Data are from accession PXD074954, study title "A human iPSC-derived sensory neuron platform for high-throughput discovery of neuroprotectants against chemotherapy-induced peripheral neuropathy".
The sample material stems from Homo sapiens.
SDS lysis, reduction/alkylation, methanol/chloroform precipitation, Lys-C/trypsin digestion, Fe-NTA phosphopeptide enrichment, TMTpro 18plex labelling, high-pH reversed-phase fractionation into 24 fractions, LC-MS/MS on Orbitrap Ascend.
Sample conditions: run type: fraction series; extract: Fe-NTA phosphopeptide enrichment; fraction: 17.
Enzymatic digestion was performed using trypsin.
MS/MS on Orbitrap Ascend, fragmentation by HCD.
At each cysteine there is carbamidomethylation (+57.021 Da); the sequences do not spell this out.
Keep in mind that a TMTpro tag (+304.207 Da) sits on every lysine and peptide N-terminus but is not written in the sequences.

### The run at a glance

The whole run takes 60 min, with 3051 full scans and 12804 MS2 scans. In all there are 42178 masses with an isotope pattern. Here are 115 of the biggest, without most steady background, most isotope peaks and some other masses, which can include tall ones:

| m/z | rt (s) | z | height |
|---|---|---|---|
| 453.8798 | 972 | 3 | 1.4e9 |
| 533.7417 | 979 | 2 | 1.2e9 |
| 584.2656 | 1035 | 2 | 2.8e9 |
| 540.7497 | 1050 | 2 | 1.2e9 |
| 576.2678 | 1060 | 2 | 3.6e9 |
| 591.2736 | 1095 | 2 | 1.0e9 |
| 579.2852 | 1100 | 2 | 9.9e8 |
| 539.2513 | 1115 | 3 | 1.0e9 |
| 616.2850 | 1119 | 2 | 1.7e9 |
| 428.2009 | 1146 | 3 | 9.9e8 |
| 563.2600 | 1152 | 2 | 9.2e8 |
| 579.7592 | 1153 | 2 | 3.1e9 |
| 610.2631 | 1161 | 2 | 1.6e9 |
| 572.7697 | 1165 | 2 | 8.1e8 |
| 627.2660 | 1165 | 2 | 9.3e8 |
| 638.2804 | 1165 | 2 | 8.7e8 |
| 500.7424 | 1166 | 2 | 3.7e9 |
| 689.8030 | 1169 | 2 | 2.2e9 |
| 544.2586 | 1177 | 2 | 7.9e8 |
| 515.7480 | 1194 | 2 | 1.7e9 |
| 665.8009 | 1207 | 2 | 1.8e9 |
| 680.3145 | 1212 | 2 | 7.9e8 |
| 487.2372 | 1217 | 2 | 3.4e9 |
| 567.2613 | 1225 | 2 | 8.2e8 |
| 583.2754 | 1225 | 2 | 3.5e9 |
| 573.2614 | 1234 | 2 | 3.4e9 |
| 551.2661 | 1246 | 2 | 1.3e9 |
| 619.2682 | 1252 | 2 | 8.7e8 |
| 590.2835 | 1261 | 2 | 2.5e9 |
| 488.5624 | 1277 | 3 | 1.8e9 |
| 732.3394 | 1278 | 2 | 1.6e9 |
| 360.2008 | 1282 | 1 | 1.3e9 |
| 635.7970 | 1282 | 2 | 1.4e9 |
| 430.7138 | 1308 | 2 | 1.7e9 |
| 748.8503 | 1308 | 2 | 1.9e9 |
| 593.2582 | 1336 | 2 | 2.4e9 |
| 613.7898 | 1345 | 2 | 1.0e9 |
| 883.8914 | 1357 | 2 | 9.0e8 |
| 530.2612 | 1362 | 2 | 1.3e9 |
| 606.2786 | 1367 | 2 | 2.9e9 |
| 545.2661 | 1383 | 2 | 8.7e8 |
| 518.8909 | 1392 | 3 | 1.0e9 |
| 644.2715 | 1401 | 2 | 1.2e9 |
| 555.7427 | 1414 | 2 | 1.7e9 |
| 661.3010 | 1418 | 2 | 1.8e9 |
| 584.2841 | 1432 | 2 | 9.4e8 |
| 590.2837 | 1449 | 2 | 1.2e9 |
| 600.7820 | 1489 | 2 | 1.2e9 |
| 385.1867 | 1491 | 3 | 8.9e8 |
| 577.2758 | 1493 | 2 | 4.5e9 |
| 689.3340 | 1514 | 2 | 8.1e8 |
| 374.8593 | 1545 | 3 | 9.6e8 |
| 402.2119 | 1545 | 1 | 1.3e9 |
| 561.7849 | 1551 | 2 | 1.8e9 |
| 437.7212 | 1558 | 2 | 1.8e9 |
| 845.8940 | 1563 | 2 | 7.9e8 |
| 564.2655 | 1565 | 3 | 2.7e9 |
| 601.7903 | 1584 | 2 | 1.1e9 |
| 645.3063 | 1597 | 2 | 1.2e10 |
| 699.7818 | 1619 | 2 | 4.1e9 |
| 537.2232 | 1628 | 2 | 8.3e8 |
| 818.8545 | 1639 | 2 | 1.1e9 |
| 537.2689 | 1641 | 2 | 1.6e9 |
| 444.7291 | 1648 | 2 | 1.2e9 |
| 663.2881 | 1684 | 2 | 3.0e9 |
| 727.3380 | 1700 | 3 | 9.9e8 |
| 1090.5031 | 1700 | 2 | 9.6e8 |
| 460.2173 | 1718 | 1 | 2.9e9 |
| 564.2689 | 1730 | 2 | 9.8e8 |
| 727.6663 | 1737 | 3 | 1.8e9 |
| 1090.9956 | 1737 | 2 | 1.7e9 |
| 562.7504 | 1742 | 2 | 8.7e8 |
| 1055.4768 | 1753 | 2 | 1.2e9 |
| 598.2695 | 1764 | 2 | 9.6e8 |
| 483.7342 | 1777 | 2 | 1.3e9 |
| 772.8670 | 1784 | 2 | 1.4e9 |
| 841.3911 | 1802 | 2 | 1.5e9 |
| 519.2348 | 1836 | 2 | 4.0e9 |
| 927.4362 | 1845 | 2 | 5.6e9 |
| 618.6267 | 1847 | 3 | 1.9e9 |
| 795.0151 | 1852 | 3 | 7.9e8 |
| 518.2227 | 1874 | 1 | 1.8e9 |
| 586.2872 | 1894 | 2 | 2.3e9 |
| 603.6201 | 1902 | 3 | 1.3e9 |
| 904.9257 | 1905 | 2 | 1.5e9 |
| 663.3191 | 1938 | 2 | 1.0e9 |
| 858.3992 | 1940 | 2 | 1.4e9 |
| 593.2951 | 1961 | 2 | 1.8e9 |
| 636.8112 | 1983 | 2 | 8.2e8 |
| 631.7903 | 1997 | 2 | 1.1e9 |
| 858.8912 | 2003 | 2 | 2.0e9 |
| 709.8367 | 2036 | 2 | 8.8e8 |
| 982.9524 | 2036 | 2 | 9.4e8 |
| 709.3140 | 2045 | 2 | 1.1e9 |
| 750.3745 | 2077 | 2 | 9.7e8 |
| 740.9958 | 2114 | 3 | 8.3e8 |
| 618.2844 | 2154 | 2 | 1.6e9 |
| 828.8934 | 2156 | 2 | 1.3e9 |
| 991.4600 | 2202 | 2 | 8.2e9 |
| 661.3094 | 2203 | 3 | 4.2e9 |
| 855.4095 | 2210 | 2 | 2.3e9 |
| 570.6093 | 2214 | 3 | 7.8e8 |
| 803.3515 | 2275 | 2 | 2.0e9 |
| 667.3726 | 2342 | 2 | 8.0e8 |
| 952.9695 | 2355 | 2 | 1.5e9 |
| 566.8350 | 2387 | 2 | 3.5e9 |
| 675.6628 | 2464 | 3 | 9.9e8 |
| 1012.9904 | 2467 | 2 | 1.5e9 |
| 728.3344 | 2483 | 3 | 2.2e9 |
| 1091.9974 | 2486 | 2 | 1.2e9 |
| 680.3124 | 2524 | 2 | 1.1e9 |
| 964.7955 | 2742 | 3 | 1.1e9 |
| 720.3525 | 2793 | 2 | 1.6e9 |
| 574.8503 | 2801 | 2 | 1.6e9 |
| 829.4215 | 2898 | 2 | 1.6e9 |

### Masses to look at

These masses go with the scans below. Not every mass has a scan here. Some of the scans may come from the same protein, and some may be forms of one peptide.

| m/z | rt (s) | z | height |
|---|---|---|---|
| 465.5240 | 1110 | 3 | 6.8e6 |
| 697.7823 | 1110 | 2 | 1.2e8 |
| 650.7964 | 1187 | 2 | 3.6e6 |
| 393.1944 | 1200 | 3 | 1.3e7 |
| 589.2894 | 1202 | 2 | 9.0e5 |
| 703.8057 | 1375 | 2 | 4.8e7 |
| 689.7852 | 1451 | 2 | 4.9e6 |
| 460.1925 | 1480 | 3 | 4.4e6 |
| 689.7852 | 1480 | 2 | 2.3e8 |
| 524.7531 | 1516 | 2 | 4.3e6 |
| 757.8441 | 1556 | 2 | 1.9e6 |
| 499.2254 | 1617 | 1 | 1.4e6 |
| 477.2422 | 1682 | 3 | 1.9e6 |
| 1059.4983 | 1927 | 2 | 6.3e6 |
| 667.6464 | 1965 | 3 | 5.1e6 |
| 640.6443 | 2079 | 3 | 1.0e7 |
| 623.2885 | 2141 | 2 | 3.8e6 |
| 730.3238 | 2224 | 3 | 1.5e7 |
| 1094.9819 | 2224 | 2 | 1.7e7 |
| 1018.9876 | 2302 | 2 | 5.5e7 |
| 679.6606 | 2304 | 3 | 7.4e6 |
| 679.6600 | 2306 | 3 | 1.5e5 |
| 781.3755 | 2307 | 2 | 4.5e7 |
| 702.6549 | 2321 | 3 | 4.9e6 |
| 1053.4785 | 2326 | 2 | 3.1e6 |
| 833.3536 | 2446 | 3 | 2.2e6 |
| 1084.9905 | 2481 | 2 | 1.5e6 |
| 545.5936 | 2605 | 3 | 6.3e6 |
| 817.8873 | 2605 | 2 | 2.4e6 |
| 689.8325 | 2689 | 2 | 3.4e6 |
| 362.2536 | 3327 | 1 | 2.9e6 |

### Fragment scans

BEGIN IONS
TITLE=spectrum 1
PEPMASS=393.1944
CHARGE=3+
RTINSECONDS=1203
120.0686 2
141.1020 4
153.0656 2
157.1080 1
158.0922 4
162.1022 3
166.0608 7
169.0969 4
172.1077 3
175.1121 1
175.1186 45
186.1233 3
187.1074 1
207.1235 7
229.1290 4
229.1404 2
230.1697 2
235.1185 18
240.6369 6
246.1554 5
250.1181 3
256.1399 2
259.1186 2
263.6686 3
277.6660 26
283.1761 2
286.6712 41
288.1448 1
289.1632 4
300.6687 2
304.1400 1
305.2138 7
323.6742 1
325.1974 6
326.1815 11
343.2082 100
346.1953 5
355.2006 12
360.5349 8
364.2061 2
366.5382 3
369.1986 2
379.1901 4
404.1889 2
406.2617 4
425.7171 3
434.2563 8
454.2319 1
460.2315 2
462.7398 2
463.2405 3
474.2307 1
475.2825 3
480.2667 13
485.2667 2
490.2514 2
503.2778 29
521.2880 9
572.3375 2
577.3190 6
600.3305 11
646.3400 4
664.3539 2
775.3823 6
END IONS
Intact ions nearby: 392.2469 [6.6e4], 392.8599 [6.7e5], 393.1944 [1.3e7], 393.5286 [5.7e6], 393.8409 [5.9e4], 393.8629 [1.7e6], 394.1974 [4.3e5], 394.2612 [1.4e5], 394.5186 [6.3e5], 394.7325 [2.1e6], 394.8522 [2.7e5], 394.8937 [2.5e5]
Sequences that fit:
- ES(ph)PHPAR (confidence 99%)
Assigned peaks:
  141.10 int. PA-28
  157.11 y1-18
  158.09 y1-17
  169.10 int. PA
  172.11 y3(2+)
  175.12 y1
  207.12 int. PH-28
  229.13 y2-17
  235.12 int. PH
  240.64 y4(2+)
  246.16 y2
  289.16 y5(2+)
  305.21 whole tag
  323.67 y6-98(2+)
  325.20 y3-18
  326.18 y3-17
  343.21 y3
  360.53 p-98(3+)
  369.20 b4-98(2+)
  406.26 a1
  434.26 b1
  463.24 y4-17
  480.27 y4
  503.28 b2-98
  577.32 y5
  600.33 b3-98
  646.34 y6-98

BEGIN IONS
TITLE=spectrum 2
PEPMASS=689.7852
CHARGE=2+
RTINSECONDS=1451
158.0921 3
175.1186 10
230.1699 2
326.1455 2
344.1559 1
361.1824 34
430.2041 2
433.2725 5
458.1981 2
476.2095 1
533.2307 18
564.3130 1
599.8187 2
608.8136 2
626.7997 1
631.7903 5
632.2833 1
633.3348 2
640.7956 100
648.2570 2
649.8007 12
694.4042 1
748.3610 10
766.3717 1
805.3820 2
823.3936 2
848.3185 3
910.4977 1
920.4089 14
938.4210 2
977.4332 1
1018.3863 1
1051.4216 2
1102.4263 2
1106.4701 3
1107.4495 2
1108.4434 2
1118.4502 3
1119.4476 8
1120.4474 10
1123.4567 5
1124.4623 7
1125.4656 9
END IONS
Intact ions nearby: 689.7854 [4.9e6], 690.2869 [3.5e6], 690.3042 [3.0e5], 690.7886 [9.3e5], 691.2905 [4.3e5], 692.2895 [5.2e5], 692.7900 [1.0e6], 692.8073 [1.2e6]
Sequences that fit:
- QMS(ph)DGDGER (confidence 99%)
Assigned peaks:
  158.09 y1-17
  175.12 y1
  344.16 y3-17
  361.18 y3
  433.27 b1
  458.20 y4-18
  476.21 y4
  533.23 y5
  564.31 b2
  633.33 b3-98
  640.80 p-98(2+)
  648.26 y6
  748.36 b4-98
  805.38 b5-98
  848.32 y8-98
  920.41 b6-98
  977.43 b7-98
  1018.39 b6
  1106.47 b8-98

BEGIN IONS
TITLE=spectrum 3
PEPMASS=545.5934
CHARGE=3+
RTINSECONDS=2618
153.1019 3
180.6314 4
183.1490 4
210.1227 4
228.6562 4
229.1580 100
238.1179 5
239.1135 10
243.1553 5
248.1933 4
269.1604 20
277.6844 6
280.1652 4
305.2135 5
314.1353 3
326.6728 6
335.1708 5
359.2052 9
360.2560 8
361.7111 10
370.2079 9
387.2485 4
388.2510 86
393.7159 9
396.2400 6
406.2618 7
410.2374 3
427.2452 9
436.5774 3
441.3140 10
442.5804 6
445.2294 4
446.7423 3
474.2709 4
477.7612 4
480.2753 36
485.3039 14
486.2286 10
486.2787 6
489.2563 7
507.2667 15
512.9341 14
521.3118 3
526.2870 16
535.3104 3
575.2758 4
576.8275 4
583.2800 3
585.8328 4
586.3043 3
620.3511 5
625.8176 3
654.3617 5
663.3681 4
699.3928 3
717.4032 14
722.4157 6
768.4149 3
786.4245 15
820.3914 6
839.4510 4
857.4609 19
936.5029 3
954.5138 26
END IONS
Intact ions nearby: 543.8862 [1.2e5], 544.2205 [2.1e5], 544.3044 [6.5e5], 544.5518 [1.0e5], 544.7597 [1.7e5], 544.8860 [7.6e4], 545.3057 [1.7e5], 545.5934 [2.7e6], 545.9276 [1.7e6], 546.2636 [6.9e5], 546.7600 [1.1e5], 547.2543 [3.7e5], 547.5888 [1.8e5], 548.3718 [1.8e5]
Sequences that fit:
- T(ph)PPAS(ph)PLHTHI (confidence 99%)
Assigned peaks:
  269.16 y2
  305.21 whole tag
  359.21 y6(2+)
  370.21 y3
  393.72 y7-98(2+)
  477.76 y9-98(2+)
  485.30 b2-98
  486.23 b1
  489.26 y4-18
  507.27 y4
  512.93 p-98(3+)
  526.29 y10-98(2+)
  575.28 y10(2+)
  583.28 b2
  586.30 int. PLHTH
  620.35 y5
  699.39 y6-18
  717.40 y6
  786.42 y7-98
  820.39 b5-98
  857.46 y8-98
  954.51 y9-98

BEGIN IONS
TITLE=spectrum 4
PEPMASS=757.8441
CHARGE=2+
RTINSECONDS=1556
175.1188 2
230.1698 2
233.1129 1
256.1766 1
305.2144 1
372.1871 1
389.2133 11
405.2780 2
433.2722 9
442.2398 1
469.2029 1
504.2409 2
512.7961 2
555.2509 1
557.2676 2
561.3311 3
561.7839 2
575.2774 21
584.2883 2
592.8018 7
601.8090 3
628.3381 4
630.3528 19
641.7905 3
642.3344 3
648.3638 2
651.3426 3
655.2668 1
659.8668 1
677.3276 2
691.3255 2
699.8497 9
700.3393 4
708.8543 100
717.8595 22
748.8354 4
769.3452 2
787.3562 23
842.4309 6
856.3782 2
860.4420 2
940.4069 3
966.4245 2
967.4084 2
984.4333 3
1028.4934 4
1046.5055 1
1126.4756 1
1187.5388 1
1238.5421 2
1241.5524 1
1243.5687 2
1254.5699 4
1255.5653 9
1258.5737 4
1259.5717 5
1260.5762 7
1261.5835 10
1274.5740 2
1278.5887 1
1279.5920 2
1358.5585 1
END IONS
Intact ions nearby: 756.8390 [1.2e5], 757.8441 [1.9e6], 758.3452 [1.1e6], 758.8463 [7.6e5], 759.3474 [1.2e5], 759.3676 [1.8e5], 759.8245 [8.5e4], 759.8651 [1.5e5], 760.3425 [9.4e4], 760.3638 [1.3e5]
Sequences that fit:
- QQS(ph)PDADRVD (confidence 99%)
Assigned peaks:
  233.11 y2
  256.18 int. RV
  305.21 whole tag
  372.19 y3-17
  389.21 y3
  405.28 a1
  433.27 b1
  442.24 int. ADRV
  504.24 y4
  555.25 int. PDADR
  557.27 y5-18
  561.33 b2
  575.28 y5
  592.80 b8-98(2+)
  630.35 b3-98
  641.79 b8(2+)
  642.33 b9-98(2+)
  691.33 b9(2+)
  700.34 a3
  708.85 p-98(2+)
  748.84 p-18(2+)
  769.35 y7-18
  787.36 y7
  842.43 b5-98
  856.38 y8-98
  940.41 b5
  984.43 y9-98
  1028.49 b7-98
  1126.48 b7

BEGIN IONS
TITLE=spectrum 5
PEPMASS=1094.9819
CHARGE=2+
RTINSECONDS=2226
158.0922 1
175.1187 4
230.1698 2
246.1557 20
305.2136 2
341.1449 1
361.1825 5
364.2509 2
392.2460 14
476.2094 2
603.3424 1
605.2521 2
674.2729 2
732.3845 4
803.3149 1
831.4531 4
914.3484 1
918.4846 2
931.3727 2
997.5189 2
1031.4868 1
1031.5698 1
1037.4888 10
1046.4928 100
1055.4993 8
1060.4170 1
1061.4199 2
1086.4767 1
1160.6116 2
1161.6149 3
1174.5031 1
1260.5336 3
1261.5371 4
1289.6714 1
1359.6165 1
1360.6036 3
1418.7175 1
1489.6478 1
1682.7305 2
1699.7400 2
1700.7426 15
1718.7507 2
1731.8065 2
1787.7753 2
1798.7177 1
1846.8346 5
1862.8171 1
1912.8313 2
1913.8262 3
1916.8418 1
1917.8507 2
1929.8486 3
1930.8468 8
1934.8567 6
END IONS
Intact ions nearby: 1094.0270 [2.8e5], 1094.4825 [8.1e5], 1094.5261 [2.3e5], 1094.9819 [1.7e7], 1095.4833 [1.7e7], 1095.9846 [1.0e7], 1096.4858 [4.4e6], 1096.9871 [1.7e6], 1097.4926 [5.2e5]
Sequences that fit:
- SPNEVSLEQES(ph)EDDAR (confidence 99%)
Assigned peaks:
  158.09 y1-17
  175.12 y1
  246.16 y2
  305.21 whole tag
  341.14 int. PNE
  361.18 y3
  364.25 a1
  392.25 b1
  476.21 y4
  603.34 b3
  605.25 y5
  674.27 y6-98
  732.38 b4
  803.31 y7-98
  831.45 b5
  918.48 b6
  931.37 y8-98
  1031.57 b7
  1060.42 y9-98
  1061.42 y9-98 M+1
  1086.48 p-17(2+)
  1160.61 b8
  1161.61 b8 M+1
  1260.53 y11-98
  1699.74 y15-98

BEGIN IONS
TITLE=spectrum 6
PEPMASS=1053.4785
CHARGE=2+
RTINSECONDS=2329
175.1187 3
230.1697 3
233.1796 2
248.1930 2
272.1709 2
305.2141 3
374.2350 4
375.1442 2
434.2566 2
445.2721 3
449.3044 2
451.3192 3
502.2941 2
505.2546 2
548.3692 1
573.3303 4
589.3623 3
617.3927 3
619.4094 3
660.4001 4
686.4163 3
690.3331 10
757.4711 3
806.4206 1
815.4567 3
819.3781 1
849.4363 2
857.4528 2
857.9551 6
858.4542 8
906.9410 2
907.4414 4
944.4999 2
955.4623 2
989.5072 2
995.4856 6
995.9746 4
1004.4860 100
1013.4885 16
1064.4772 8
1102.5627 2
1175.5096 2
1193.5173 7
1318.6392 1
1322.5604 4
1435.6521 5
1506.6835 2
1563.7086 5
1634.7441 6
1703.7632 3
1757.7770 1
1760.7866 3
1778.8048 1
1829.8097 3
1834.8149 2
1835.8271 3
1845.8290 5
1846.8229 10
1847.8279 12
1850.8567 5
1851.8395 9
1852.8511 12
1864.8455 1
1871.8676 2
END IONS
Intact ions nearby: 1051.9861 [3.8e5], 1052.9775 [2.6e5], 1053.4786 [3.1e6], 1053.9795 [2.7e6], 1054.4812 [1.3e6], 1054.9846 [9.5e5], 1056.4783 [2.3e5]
Sequences that fit:
- S(ph)AGALEEGTSEGQLCGR (confidence 99%)
Assigned peaks:
  175.12 y1
  305.21 whole tag
  375.14 y3-17
  445.27 b2-98
  502.29 b3-98
  505.25 y4
  573.33 b4-98
  686.42 b5-98
  690.33 y6
  815.46 b6-98
  819.38 y7
  944.50 b7-98
  1004.49 p-98(2+)
  1064.48 y10
  1102.56 b9-98
  1175.51 y11-18
  1193.52 y11
  1318.64 b11-98
  1322.56 y12
  1435.65 y13
  1506.68 y14
  1563.71 y15
  1634.74 y16

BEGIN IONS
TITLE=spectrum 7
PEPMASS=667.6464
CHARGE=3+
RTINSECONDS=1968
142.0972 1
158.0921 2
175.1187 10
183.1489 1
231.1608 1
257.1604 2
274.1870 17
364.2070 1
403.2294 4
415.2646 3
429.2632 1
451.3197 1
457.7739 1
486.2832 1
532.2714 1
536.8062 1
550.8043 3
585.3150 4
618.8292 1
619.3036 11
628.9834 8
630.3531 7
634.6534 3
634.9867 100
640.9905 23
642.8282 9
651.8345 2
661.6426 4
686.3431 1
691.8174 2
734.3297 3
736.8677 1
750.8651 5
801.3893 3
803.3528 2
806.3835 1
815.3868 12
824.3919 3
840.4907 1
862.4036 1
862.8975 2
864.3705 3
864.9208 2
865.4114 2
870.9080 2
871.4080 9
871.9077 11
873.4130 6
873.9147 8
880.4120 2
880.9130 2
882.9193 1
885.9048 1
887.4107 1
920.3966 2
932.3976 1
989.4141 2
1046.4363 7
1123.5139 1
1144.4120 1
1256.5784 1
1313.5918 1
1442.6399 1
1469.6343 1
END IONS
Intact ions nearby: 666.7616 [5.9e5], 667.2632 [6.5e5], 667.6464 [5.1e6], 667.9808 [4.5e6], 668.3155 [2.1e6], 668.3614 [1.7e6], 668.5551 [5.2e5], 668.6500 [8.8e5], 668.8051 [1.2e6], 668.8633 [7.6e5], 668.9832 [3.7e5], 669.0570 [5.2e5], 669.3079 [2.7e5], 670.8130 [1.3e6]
Sequences that fit:
- REGPIGGES(ph)DSEEVR (confidence 99%)
Assigned peaks:
  158.09 y1-17
  175.12 y1
  231.16 b1(2+)
  257.16 y2-17
  274.19 y2
  364.21 b4-17(2+)
  403.23 y3
  429.26 b5(2+)
  457.77 b6(2+)
  486.28 b7(2+)
  532.27 y4
  550.80 b8(2+)
  585.32 b9-98(2+)
  619.30 y5
  630.35 b3-17
  634.99 p-98(3+)
  642.83 b10-98(2+)
  661.64 p-18(3+)
  686.34 b11-98(2+)
  691.82 b10(2+)
  734.33 y6
  750.87 b12-98(2+)
  803.35 y7-98
  815.39 b13-98(2+)
  840.49 b5-17
  864.37 b13(2+)
  864.92 b14-98(2+)
  932.40 y8-98
  989.41 y9-98
  1046.44 y10-98
  1144.41 y10
  1256.58 y12-98
  1313.59 y13-98
  1442.64 y14-98

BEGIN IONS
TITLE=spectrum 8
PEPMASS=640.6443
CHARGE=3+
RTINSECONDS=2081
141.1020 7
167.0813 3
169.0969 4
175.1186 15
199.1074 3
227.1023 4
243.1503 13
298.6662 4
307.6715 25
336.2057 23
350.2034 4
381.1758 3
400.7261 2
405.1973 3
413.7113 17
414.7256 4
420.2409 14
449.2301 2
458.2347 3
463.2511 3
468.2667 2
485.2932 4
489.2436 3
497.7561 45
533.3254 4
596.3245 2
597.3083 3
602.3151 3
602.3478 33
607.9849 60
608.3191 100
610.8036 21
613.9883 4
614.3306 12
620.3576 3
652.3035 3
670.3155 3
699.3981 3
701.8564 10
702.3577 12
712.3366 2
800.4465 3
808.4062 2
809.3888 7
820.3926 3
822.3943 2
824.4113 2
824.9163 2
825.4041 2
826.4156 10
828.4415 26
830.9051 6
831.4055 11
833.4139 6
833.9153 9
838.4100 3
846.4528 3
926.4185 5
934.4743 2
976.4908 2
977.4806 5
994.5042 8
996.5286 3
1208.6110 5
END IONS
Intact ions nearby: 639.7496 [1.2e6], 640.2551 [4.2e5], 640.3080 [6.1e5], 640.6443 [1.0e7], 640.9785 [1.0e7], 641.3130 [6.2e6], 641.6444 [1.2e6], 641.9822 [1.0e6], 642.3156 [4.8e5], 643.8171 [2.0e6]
Sequences that fit:
- DLS(ph)PEPAPDEGPRR (confidence 99%)
Assigned peaks:
  141.10 int. PA-28
  169.10 int. PA
  175.12 y1
  199.11 int. PE-28
  227.10 int. PE
  243.15 y4(2+)
  298.67 y5-18(2+)
  307.67 y5(2+)
  381.18 int. PAPD
  405.20 y7-17(2+)
  413.71 y7(2+)
  420.24 b1
  449.23 y8(2+)
  468.27 y4-17
  485.29 y4
  489.24 y9-17(2+)
  497.76 y9(2+)
  533.33 b2
  596.32 y5-18
  597.31 y5-17
  602.35 b3-98
  607.98 p-98(3+)
  608.32 p-98(3+) M+1
  610.80 y11(2+)
  614.33 y5
  652.30 int. PDEGPR
  699.40 b4-98
  701.86 y13-98(2+)
  702.36 y13-98(2+) M+1
  712.34 y6-17
  808.41 y7-18
  809.39 y7-17
  824.41 b13-98(2+)
  824.92 b13-98(2+) M+1
  826.42 y7
  828.44 b5-98
  926.42 b5
  976.49 y9-18
  977.48 y9-17
  994.50 y9
  996.53 b7-98
  1208.61 b9-98

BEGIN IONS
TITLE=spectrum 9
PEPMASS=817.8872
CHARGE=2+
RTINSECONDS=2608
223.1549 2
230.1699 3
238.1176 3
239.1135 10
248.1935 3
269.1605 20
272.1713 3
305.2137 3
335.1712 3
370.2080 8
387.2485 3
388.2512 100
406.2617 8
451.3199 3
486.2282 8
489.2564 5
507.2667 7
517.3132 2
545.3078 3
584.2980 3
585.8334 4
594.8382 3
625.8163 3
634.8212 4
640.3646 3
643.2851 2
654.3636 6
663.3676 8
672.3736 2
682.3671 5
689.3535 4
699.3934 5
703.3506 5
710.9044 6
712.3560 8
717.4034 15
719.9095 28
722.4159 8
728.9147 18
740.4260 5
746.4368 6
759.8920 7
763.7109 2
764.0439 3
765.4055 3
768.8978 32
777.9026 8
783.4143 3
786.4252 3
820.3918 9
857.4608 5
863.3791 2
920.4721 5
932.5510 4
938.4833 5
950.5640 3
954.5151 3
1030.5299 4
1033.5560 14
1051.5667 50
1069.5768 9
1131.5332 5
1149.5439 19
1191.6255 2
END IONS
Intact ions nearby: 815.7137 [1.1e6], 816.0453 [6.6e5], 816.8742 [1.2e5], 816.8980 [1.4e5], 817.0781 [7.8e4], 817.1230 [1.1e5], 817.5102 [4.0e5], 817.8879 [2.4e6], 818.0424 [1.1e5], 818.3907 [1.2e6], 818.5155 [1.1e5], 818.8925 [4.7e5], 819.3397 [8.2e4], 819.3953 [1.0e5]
The same neutral mass as scan 3, in a different charge state and at about the same time. Shared peaks include that scan's b1, y2, y3, y4 and y6.
Sequences that fit:
- T(ph)PPAS(ph)PLHTHI (confidence 99%)
Assigned peaks:
  269.16 y2
  305.21 whole tag
  370.21 y3
  486.23 b1
  489.26 y4-18
  507.27 y4
  584.30 b8-98(2+)
  634.82 b9-98(2+)
  643.29 int. PPAS(ph)PL
  699.39 y6-18
  703.35 b10-98(2+)
  717.40 y6
  768.90 p-98(2+)
  786.43 y7-98
  820.39 b5-98
  857.46 y8-98
  954.52 y9-98
  1030.53 b7-98
  1051.57 y10-98
  1131.53 y10-18
  1149.54 y10

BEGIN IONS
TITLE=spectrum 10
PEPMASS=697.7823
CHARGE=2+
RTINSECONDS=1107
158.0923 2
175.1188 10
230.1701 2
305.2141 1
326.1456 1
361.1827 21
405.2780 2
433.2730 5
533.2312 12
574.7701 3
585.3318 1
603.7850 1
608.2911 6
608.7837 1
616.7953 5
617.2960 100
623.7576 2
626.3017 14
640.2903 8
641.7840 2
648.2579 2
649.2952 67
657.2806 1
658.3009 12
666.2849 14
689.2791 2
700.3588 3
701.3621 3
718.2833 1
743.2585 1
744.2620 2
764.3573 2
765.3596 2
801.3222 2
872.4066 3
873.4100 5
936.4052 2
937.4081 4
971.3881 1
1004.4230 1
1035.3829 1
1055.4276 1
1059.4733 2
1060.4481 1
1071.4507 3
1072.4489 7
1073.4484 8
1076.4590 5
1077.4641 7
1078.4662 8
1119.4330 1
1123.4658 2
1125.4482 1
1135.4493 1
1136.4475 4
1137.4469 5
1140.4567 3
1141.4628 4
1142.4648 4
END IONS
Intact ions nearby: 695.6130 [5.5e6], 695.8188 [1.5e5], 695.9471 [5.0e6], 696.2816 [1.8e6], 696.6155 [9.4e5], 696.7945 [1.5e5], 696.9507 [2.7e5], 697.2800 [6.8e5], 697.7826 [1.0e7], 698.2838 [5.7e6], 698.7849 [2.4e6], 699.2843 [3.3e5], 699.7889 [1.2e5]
Relative to scan 2, this peptide measures about 15.99 Da heavier. Shared peaks include scan 2's b1, y1, y3, y5 and y6.
Sequences that fit:
- QM(ox)S(ph)DGDGER (confidence 90%)
Assigned peaks:
  158.09 y1-17
  175.12 y1
  305.21 whole tag
  361.18 y3
  405.28 a1
  433.27 b1
  533.23 y5
  648.26 y6
  764.36 b4-98
  936.41 b6-98

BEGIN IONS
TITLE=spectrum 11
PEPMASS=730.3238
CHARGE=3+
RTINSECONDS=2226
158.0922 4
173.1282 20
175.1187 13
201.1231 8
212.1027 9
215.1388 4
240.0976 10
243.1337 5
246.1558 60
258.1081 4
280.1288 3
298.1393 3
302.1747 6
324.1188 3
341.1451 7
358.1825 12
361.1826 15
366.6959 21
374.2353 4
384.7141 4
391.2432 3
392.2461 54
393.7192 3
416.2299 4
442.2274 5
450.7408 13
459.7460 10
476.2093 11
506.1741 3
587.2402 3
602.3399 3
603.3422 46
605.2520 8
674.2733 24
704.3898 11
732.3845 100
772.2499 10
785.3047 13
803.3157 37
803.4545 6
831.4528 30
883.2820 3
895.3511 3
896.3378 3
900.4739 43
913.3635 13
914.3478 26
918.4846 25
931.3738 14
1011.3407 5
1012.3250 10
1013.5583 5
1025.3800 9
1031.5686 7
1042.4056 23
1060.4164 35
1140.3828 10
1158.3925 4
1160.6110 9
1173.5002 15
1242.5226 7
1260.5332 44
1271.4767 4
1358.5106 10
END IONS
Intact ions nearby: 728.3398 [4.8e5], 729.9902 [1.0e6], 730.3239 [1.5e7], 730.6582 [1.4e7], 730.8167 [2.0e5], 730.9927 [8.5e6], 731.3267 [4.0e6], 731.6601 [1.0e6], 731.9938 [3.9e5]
The same neutral mass as scan 5, in a different charge state and at about the same time. Recurring here: scan 5's b6, b7, b8, y1, y2, y3, y4 and y5.
Sequences that fit:
- SPNEVSLEQES(ph)EDDAR (confidence 99%)
Assigned peaks:
  158.09 y1-17
  173.13 int. SL-28
  175.12 y1
  201.12 int. SL
  212.10 int. PN
  215.14 int. LE-28
  240.10 int. EQ-18
  243.13 int. LE
  246.16 y2
  258.11 int. EQ
  341.15 int. PNE
  361.18 y3
  392.25 b1
  476.21 y4
  506.17 y8-18(2+)
  587.24 y5-18
  603.34 b3
  605.25 y5
  674.27 y6-98
  704.39 a4
  732.38 b4
  772.25 y6
  785.30 y13-17(2+)
  803.32 y7-98
  803.45 a5
  831.45 b5
  883.28 y7-18
  900.47 b6-18
  918.48 b6
  931.37 y8-98
  1011.34 y8-18
  1012.33 y8-17
  1013.56 b7-18
  1031.57 b7
  1060.42 y9-98
  1140.38 y9-18
  1158.39 y9
  1160.61 b8
  1173.50 y10-98
  1260.53 y11-98
  1271.48 y10
  1358.51 y11

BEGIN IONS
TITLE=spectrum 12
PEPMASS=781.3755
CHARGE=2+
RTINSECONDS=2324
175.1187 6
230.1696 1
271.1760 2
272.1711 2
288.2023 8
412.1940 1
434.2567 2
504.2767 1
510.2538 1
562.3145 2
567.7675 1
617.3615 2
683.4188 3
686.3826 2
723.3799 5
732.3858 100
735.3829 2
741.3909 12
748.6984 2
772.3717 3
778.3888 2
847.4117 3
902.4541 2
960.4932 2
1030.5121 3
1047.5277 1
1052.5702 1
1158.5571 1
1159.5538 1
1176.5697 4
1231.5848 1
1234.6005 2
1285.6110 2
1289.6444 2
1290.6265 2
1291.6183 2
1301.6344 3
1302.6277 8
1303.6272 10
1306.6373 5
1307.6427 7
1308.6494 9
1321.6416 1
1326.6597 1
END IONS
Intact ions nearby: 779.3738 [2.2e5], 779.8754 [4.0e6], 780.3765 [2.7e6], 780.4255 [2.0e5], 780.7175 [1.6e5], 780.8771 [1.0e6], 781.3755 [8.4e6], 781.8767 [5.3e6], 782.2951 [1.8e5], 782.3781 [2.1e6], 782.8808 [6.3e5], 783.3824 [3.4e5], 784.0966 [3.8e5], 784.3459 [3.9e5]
Sequences that fit:
- EQSES(ph)LSELR (confidence 98%)
Assigned peaks:
  175.12 y1
  271.18 y2-17
  288.20 y2
  434.26 b1
  504.28 y4
  562.31 b2
  617.36 y5
  686.38 y6-98
  732.39 p-98(2+)
  772.37 p-18(2+)
  778.39 b4
  847.41 b5-98
  902.45 y8-98
  960.49 b6-98
  1030.51 y9-98
  1047.53 b7-98
  1176.57 b8-98
  1289.64 b9-98

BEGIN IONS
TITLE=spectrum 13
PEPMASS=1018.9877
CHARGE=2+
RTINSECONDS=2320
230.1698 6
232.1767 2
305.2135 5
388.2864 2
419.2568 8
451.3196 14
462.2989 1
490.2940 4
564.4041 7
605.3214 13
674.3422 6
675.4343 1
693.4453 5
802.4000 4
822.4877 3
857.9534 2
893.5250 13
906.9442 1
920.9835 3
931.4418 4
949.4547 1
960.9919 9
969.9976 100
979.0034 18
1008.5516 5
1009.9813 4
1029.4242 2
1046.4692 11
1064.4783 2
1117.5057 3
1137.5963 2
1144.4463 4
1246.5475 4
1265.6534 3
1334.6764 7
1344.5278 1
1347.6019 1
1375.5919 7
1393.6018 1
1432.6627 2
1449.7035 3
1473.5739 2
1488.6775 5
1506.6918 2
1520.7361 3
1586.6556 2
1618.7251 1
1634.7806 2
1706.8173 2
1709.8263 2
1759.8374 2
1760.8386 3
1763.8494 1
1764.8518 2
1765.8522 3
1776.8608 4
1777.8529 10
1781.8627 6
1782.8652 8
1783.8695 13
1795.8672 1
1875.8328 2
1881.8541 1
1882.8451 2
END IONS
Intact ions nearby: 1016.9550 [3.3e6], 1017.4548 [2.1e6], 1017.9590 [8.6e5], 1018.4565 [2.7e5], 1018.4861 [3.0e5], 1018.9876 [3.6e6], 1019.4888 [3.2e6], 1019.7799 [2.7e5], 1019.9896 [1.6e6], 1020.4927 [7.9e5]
Sequences that fit:
- NADS(ph)QEDAEELK (confidence 99%)
Assigned peaks:
  305.21 whole tag
  419.26 b1
  451.32 y1
  462.30 a2
  490.29 b2
  564.40 y2
  605.32 b3
  674.34 b4-98
  675.43 y3-18
  693.45 y3
  802.40 b5-98
  822.49 y4
  893.53 y5
  931.44 b6-98
  970.00 p-98(2+)
  1008.55 y6
  1009.98 p-18(2+)
  1029.42 b6
  1046.47 b7-98
  1117.51 b8-98
  1137.60 y7
  1144.45 b7
  1246.55 b9-98
  1265.65 y8
  1334.68 y9-98
  1344.53 b9
  1375.59 b10-98
  1432.66 y9
  1449.70 y10-98
  1473.57 b10
  1488.68 b11-98
  1520.74 y11-98
  1586.66 b11
  1618.73 y11

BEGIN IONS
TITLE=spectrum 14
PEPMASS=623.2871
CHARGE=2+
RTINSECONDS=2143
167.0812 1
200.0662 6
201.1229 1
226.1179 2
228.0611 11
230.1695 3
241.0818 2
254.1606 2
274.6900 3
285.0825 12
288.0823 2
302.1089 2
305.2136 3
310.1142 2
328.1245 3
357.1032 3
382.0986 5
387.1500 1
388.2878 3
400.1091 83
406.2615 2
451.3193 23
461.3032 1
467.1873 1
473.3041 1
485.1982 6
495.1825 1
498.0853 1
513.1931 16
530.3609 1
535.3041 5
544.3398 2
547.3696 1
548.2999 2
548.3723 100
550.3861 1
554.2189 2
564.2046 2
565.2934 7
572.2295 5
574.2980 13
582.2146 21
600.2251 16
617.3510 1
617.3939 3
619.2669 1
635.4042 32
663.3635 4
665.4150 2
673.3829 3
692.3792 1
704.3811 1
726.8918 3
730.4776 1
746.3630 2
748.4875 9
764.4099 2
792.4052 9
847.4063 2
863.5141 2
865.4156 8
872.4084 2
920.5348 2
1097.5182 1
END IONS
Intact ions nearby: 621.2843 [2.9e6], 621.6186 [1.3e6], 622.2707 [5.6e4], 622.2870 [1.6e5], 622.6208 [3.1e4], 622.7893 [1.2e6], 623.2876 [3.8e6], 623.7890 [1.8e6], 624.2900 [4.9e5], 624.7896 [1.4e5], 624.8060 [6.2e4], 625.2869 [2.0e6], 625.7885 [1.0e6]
Sequences that fit: no peptide assigned

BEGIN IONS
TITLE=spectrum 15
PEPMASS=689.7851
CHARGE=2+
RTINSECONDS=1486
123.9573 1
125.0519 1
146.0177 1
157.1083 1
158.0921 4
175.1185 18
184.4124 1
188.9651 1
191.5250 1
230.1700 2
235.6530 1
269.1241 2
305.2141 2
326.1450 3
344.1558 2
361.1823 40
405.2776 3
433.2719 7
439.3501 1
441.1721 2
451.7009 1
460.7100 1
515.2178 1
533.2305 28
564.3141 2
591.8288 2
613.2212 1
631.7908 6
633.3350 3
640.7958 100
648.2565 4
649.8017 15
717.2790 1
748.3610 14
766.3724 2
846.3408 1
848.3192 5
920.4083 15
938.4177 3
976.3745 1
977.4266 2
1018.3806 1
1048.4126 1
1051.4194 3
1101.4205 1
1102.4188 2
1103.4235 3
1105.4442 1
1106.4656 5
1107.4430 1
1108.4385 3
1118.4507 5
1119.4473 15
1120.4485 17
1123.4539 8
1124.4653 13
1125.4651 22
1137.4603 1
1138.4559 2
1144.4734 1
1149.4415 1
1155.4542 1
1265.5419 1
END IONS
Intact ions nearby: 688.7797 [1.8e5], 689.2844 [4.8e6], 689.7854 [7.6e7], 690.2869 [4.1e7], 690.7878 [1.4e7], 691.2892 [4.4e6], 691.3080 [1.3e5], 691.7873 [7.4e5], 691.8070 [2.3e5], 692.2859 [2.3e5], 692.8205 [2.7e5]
Same precursor as scan 2. Recurring here: that scan's b1, b2, b6, y1, y3, y5 and y6.
Sequences that fit:
- QMS(ph)DGDGER (confidence 99%)
Assigned peaks:
  157.11 y1-18
  158.09 y1-17
  175.12 y1
  305.21 whole tag
  344.16 y3-17
  361.18 y3
  405.28 a1
  433.27 b1
  515.22 y5-18
  533.23 y5
  564.31 b2
  633.34 b3-98
  640.80 p-98(2+)
  648.26 y6
  717.28 y7-98
  748.36 b4-98
  846.34 b4
  848.32 y8-98
  920.41 b6-98
  977.43 b7-98
  1018.38 b6
  1106.47 b8-98

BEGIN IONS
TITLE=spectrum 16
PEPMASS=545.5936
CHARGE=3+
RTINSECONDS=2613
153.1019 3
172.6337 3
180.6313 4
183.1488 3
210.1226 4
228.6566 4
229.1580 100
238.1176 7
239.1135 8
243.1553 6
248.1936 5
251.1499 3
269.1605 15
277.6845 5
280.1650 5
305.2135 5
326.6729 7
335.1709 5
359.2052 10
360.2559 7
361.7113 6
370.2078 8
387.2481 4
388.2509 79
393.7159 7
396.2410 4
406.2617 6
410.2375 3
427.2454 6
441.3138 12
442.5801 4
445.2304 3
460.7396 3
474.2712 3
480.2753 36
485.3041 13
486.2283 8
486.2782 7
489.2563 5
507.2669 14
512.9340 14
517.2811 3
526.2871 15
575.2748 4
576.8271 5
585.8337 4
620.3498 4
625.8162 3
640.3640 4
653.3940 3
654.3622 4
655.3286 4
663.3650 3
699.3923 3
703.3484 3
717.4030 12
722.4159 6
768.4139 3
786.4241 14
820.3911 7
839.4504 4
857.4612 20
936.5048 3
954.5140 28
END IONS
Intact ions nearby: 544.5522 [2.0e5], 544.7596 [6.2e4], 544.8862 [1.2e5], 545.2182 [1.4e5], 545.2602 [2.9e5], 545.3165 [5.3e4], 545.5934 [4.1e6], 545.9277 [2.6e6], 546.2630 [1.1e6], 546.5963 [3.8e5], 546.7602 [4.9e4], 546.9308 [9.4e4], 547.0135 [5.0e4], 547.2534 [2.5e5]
Same precursor as scan 3 and at about the same time. Shared peaks include scan 3's b1, y2, y3, y4, y5, y6, y6(2+) and y10(2+).
Sequences that fit:
- T(ph)PPAS(ph)PLHTHI (confidence 99%)
Assigned peaks:
  251.15 y2-18
  269.16 y2
  305.21 whole tag
  359.21 y6(2+)
  370.21 y3
  393.72 y7-98(2+)
  485.30 b2-98
  486.23 b1
  489.26 y4-18
  507.27 y4
  512.93 p-98(3+)
  526.29 y10-98(2+)
  575.27 y10(2+)
  620.35 y5
  653.39 b4-98
  699.39 y6-18
  703.35 b10-98(2+)
  717.40 y6
  786.42 y7-98
  820.39 b5-98
  857.46 y8-98
  954.51 y9-98

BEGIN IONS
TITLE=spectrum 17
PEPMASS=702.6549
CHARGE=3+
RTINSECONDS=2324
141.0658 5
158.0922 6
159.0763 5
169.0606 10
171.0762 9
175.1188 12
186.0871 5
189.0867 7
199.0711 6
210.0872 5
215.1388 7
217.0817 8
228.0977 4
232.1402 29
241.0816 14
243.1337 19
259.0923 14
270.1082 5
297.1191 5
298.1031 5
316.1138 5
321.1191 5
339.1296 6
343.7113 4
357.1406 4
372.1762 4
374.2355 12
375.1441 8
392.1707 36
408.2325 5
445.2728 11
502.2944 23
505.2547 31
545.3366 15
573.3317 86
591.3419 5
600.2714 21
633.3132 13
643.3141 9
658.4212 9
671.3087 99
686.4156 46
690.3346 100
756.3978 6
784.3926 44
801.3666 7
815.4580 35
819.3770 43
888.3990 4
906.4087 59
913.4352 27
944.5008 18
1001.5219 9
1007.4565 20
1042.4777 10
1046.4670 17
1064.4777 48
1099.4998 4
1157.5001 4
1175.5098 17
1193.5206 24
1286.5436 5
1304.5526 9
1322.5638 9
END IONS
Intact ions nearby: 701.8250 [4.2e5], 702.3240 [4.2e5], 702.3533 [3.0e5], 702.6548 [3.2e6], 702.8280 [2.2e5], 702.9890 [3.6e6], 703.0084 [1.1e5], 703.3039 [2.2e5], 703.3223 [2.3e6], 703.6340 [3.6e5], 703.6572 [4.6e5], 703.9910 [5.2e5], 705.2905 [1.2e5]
The same neutral mass as scan 6, in a different charge state and at about the same time. The peaks in common include scan 6's y1, y4, y6, y7, y10, y11 and y12.
Sequences that fit:
- S(ph)AGALEEGTSEGQLCGR (confidence 99%)
Assigned peaks:
  141.07 int. GT-18
  158.09 y1-17
  159.08 int. GT
  171.08 int. TS-18
  175.12 y1
  186.09 int. GQ
  189.09 int. TS
  199.07 int. SE-18
  215.14 int. LE-28
  217.08 int. SE
  232.14 y2
  241.08 int. EE-18
  243.13 int. LE
  259.09 int. EE
  298.10 int. EEG-18
  316.11 int. EEG
  372.18 int. LEE
  375.14 y3-17
  392.17 y3
  445.27 b2-98
  502.29 b3-98
  505.25 y4
  573.33 b4-98
  600.27 b3
  633.31 y5
  643.31 a4
  671.31 b4
  686.42 b5-98
  690.33 y6
  756.40 a5
  784.39 b5
  801.37 y7-18
  815.46 b6-98
  819.38 y7
  888.40 y8-18
  906.41 y8
  913.44 b6
  944.50 b7-98
  1001.52 b8-98
  1007.46 y9
  1042.48 b7
  1046.47 y10-18
  1064.48 y10
  1099.50 b8
  1175.51 y11-18
  1193.52 y11
  1304.55 y12-18
  1322.56 y12

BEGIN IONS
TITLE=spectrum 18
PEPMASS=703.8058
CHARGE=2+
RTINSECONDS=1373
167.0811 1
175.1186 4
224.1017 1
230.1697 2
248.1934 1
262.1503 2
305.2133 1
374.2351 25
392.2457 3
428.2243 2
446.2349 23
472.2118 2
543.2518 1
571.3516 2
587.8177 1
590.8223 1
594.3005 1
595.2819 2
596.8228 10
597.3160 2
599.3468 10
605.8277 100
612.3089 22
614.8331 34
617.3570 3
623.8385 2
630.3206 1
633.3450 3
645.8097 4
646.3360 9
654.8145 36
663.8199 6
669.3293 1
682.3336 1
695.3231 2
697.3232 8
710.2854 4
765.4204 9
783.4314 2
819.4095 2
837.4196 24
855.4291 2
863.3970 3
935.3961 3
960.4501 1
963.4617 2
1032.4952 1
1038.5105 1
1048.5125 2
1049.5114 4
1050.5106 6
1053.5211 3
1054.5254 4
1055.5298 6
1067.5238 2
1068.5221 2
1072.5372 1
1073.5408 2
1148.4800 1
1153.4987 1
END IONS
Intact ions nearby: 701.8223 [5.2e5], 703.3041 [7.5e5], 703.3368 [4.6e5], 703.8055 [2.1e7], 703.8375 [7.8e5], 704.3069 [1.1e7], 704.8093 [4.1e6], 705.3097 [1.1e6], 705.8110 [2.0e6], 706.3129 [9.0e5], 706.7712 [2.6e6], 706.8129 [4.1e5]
Sequences that fit:
- S(ph)PQPS(ph)PSSR (confidence 98%)
Assigned peaks:
  175.12 y1
  262.15 y2
  305.21 whole tag
  428.22 y4-18
  446.23 y4
  472.21 b1
  599.35 b3-98
  612.31 y6-98
  654.81 p-98(2+)
  669.33 a3
  697.32 b3
  710.29 y6
  837.42 y8-98
  863.40 b5-98
  935.40 y8
  960.45 b6-98

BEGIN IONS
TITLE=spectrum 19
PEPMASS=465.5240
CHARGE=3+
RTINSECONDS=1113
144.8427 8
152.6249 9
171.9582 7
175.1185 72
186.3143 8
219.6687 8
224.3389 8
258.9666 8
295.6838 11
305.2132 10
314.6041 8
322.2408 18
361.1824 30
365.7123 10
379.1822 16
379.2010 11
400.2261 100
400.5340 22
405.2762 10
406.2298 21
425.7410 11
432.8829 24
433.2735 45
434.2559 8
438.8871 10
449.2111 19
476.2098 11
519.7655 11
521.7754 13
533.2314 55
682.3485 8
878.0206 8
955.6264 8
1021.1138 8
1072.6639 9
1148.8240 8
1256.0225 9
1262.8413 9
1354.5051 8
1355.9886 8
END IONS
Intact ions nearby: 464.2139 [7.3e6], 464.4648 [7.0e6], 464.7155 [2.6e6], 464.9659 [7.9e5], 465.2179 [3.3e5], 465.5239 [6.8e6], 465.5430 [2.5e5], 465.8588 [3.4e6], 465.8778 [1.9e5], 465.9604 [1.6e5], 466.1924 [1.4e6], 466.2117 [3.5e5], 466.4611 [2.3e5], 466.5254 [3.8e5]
Same neutral mass as scan 10, at another charge and at about the same time. Recurring here: that scan's b1, y1, y3 and y5.
Sequences that fit:
- QM(ox)S(ph)DGDGER (confidence 99%)
Assigned peaks:
  175.12 y1
  305.21 whole tag
  361.18 y3
  405.28 a1
  433.27 b1
  476.21 y4
  533.23 y5

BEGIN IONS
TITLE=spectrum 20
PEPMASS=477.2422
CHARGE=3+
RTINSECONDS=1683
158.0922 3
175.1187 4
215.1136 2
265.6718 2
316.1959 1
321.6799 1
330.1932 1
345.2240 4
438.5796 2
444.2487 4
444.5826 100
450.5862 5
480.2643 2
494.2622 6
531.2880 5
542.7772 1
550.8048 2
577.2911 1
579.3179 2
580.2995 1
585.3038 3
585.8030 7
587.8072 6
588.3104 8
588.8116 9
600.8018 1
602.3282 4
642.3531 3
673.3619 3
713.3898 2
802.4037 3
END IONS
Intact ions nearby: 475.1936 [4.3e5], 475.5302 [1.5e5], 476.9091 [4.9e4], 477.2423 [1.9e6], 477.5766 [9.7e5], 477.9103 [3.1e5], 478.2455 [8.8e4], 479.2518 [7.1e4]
Sequences that fit:
- S(ph)REAAGELGR (confidence 99%)
Assigned peaks:
  158.09 y1-17
  175.12 y1
  215.11 y2-17
  265.67 b2-98(2+)
  330.19 b3-98(2+)
  345.22 y3
  444.58 p-98(3+)
  494.26 b7-98(2+)
  531.29 y5
  550.80 b8-98(2+)
  579.32 b9-98(2+)
  585.30 y6-17
  602.33 y6
  673.36 y7
  802.40 y8

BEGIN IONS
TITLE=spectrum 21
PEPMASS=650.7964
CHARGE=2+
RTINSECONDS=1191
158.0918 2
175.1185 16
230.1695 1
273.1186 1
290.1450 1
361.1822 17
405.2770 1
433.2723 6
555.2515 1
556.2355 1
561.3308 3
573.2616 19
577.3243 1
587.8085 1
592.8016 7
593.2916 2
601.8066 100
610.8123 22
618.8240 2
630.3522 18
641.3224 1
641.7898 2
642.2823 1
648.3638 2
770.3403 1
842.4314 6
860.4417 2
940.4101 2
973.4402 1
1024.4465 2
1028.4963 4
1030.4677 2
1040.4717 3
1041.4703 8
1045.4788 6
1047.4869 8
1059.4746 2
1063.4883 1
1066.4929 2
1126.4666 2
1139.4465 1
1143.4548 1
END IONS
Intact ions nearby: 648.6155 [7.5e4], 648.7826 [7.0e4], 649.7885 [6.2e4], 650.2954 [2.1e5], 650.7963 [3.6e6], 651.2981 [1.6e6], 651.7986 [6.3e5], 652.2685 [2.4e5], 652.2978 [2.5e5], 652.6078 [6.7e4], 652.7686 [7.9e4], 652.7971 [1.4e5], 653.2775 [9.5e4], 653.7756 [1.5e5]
Against scan 4, this peptide measures about 214.10 Da lighter. Recurring here: scan 4's b1, b2, b5 and b7. Shifted by that mass: scan 4's y3 to 175.12 (y1 here), y4 to 290.15 (y2 here), y5 to 361.18 (y3 here), y7 to 573.26 (y5 here).
Sequences that fit:
- QQS(ph)PDADR (confidence 99%)
Assigned peaks:
  158.09 y1-17
  175.12 y1
  273.12 y2-17
  290.15 y2
  361.18 y3
  405.28 a1
  433.27 b1
  555.25 y5-18
  556.24 y5-17
  561.33 b2
  573.26 y5
  601.81 p-98(2+)
  630.35 b3-98
  641.79 p-18(2+)
  642.28 p-17(2+)
  770.34 y7-98
  842.43 b5-98
  940.41 b5
  1028.50 b7-98
  1126.47 b7

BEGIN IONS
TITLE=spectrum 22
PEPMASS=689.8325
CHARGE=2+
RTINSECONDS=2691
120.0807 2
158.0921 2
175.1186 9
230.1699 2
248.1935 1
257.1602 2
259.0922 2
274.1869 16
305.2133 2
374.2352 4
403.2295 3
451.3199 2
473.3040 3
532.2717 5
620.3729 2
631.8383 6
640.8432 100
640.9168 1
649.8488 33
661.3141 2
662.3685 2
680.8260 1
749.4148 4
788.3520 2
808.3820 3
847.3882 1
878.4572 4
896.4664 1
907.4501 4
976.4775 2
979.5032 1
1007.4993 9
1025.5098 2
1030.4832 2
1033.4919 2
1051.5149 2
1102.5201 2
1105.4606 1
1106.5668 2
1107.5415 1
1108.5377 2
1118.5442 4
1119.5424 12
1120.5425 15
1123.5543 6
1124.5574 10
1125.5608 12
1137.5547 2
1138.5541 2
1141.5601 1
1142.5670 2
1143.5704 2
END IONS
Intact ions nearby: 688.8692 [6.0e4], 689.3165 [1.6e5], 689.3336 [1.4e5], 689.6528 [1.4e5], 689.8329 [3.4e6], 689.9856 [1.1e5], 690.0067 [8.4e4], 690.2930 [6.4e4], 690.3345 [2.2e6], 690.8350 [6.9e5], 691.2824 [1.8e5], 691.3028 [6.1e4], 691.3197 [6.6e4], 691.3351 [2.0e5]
Sequences that fit:
- S(ph)VFEEEVR (confidence 99%)
Assigned peaks:
  120.08 imm F
  158.09 y1-17
  175.12 y1
  257.16 y2-17
  259.09 int. EE
  274.19 y2
  305.21 whole tag
  403.23 y3
  473.30 b2-98
  532.27 y4
  620.37 b3-98
  640.84 p-98(2+)
  661.31 y5
  680.83 p-18(2+)
  749.41 b4-98
  808.38 y6
  847.39 b4
  878.46 b5-98
  907.45 y7
  1007.50 b6-98
  1106.57 b7-98

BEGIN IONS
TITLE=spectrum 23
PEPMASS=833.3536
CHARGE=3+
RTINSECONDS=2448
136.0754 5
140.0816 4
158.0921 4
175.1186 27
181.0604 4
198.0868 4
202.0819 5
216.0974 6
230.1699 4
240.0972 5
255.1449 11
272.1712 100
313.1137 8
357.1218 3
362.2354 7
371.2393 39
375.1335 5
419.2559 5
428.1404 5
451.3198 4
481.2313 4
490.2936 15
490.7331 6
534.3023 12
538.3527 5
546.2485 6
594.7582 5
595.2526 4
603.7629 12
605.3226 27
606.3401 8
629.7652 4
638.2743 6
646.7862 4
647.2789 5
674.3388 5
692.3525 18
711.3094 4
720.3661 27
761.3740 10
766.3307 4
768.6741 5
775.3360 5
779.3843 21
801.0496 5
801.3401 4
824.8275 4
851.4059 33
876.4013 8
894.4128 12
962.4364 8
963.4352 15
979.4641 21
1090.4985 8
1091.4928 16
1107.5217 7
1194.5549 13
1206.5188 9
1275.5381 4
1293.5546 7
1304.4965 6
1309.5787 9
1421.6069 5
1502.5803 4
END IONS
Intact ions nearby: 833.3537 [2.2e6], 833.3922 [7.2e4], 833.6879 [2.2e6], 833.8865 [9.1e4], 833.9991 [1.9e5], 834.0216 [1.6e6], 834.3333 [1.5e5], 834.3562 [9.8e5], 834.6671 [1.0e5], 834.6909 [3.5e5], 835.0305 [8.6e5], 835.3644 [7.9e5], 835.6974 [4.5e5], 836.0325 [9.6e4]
Sequences that fit:
- GGADSSDS(ph)QDSQQMDAYVPR (confidence 99%)
Assigned peaks:
  136.08 imm Y
  158.09 y1-17
  175.12 y1
  198.09 int. SQ-18
  216.10 int. SQ
  255.14 y2-17
  272.17 y2
  362.24 b1
  371.24 y3
  375.13 int. QMD
  419.26 b2
  481.23 y8-18(2+)
  490.29 b3
  534.30 y4
  605.32 b4
  646.79 y11-17(2+)
  674.34 b5-18
  692.35 b5
  720.37 y6
  761.37 b6-18
  779.38 b6
  851.41 y7
  876.40 b7-18
  894.41 b7
  962.44 y8-17
  963.44 b8-98
  979.46 y8
  1090.50 y9-17
  1091.49 b9-98
  1107.52 y9
  1194.55 y10
  1206.52 b10-98
  1293.55 b11-98
  1304.50 b10
  1309.58 y11
  1421.61 b12-98

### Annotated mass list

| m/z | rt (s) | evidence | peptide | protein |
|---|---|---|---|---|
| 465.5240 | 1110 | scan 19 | QM(ox)S(ph)DGDGER | JCAD |
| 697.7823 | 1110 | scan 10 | QM(ox)S(ph)DGDGER | JCAD |
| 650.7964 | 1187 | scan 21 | QQS(ph)PDADR | FAM118A |
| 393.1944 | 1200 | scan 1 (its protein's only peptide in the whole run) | ES(ph)PHPAR | TEX2 (rests on one peptide) |
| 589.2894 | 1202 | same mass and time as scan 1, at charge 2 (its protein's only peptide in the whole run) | ES(ph)PHPAR | TEX2 (rests on one peptide) |
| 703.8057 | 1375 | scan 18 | S(ph)PQPS(ph)PSSR | FARP2 |
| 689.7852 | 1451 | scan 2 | QMS(ph)DGDGER | JCAD |
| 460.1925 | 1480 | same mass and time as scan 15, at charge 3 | QMS(ph)DGDGER | JCAD |
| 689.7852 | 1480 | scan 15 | QMS(ph)DGDGER | JCAD |
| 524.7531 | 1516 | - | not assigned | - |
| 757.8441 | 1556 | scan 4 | QQS(ph)PDADRVD | FAM118A |
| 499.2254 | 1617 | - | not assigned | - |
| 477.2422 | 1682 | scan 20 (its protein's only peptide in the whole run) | S(ph)REAAGELGR | SCARF2 (rests on one peptide) |
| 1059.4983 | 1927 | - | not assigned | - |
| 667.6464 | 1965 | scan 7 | REGPIGGES(ph)DSEEVR | MTCL3 |
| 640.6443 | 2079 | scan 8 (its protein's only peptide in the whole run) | DLS(ph)PEPAPDEGPRR | BAHD1 (rests on one peptide) |
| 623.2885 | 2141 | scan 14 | not assigned | - |
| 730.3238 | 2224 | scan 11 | SPNEVSLEQES(ph)EDDAR | FARP2 |
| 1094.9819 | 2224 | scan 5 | SPNEVSLEQES(ph)EDDAR | FARP2 |
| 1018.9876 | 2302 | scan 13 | NADS(ph)QEDAEELK | JCAD |
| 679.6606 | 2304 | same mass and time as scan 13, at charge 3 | NADS(ph)QEDAEELK | JCAD |
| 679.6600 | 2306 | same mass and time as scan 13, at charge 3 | NADS(ph)QEDAEELK | JCAD |
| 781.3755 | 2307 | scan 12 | EQSES(ph)LSELR | MTCL3 |
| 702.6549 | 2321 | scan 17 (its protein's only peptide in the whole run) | S(ph)AGALEEGTSEGQLCGR | ARMC10 (rests on one peptide) |
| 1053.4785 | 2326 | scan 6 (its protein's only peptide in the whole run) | S(ph)AGALEEGTSEGQLCGR | ARMC10 (rests on one peptide) |
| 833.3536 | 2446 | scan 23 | GGADSSDS(ph)QDSQQMDAYVPR | JCAD |
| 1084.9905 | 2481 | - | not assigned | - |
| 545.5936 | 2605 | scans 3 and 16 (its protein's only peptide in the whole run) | T(ph)PPAS(ph)PLHTHI | CPNE5 (rests on one peptide) |
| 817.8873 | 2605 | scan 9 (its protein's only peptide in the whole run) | T(ph)PPAS(ph)PLHTHI | CPNE5 (rests on one peptide) |
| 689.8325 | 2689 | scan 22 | S(ph)VFEEEVR | LMNB2 |
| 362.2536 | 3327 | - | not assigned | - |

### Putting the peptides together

- Scans 2, 10, 13, 15, 19 and 23: 3 peptides of Junctional cadherin 5-associated protein (JCAD, Q9P266). These scans cover residues 198-206, 306-325 and 1278-1289 of its 1359 residues.
- Scans 4 and 21: 2 peptides of Protein FAM118A (FAM118A, Q9NWS6). These scans cover residues 309-318 of its 357 residues.
- Scans 5, 11 and 18: 2 peptides of FERM, ARHGEF and pleckstrin domain-containing protein 2 (FARP2, O94887). These scans cover residues 476-484 and 876-891 of its 1054 residues.
- Scans 7 and 12: 2 peptides of Microtubule cross-linking factor 3 (MTCL3, Q5TF21). These scans cover residues 637-646 and 773-787 of its 947 residues.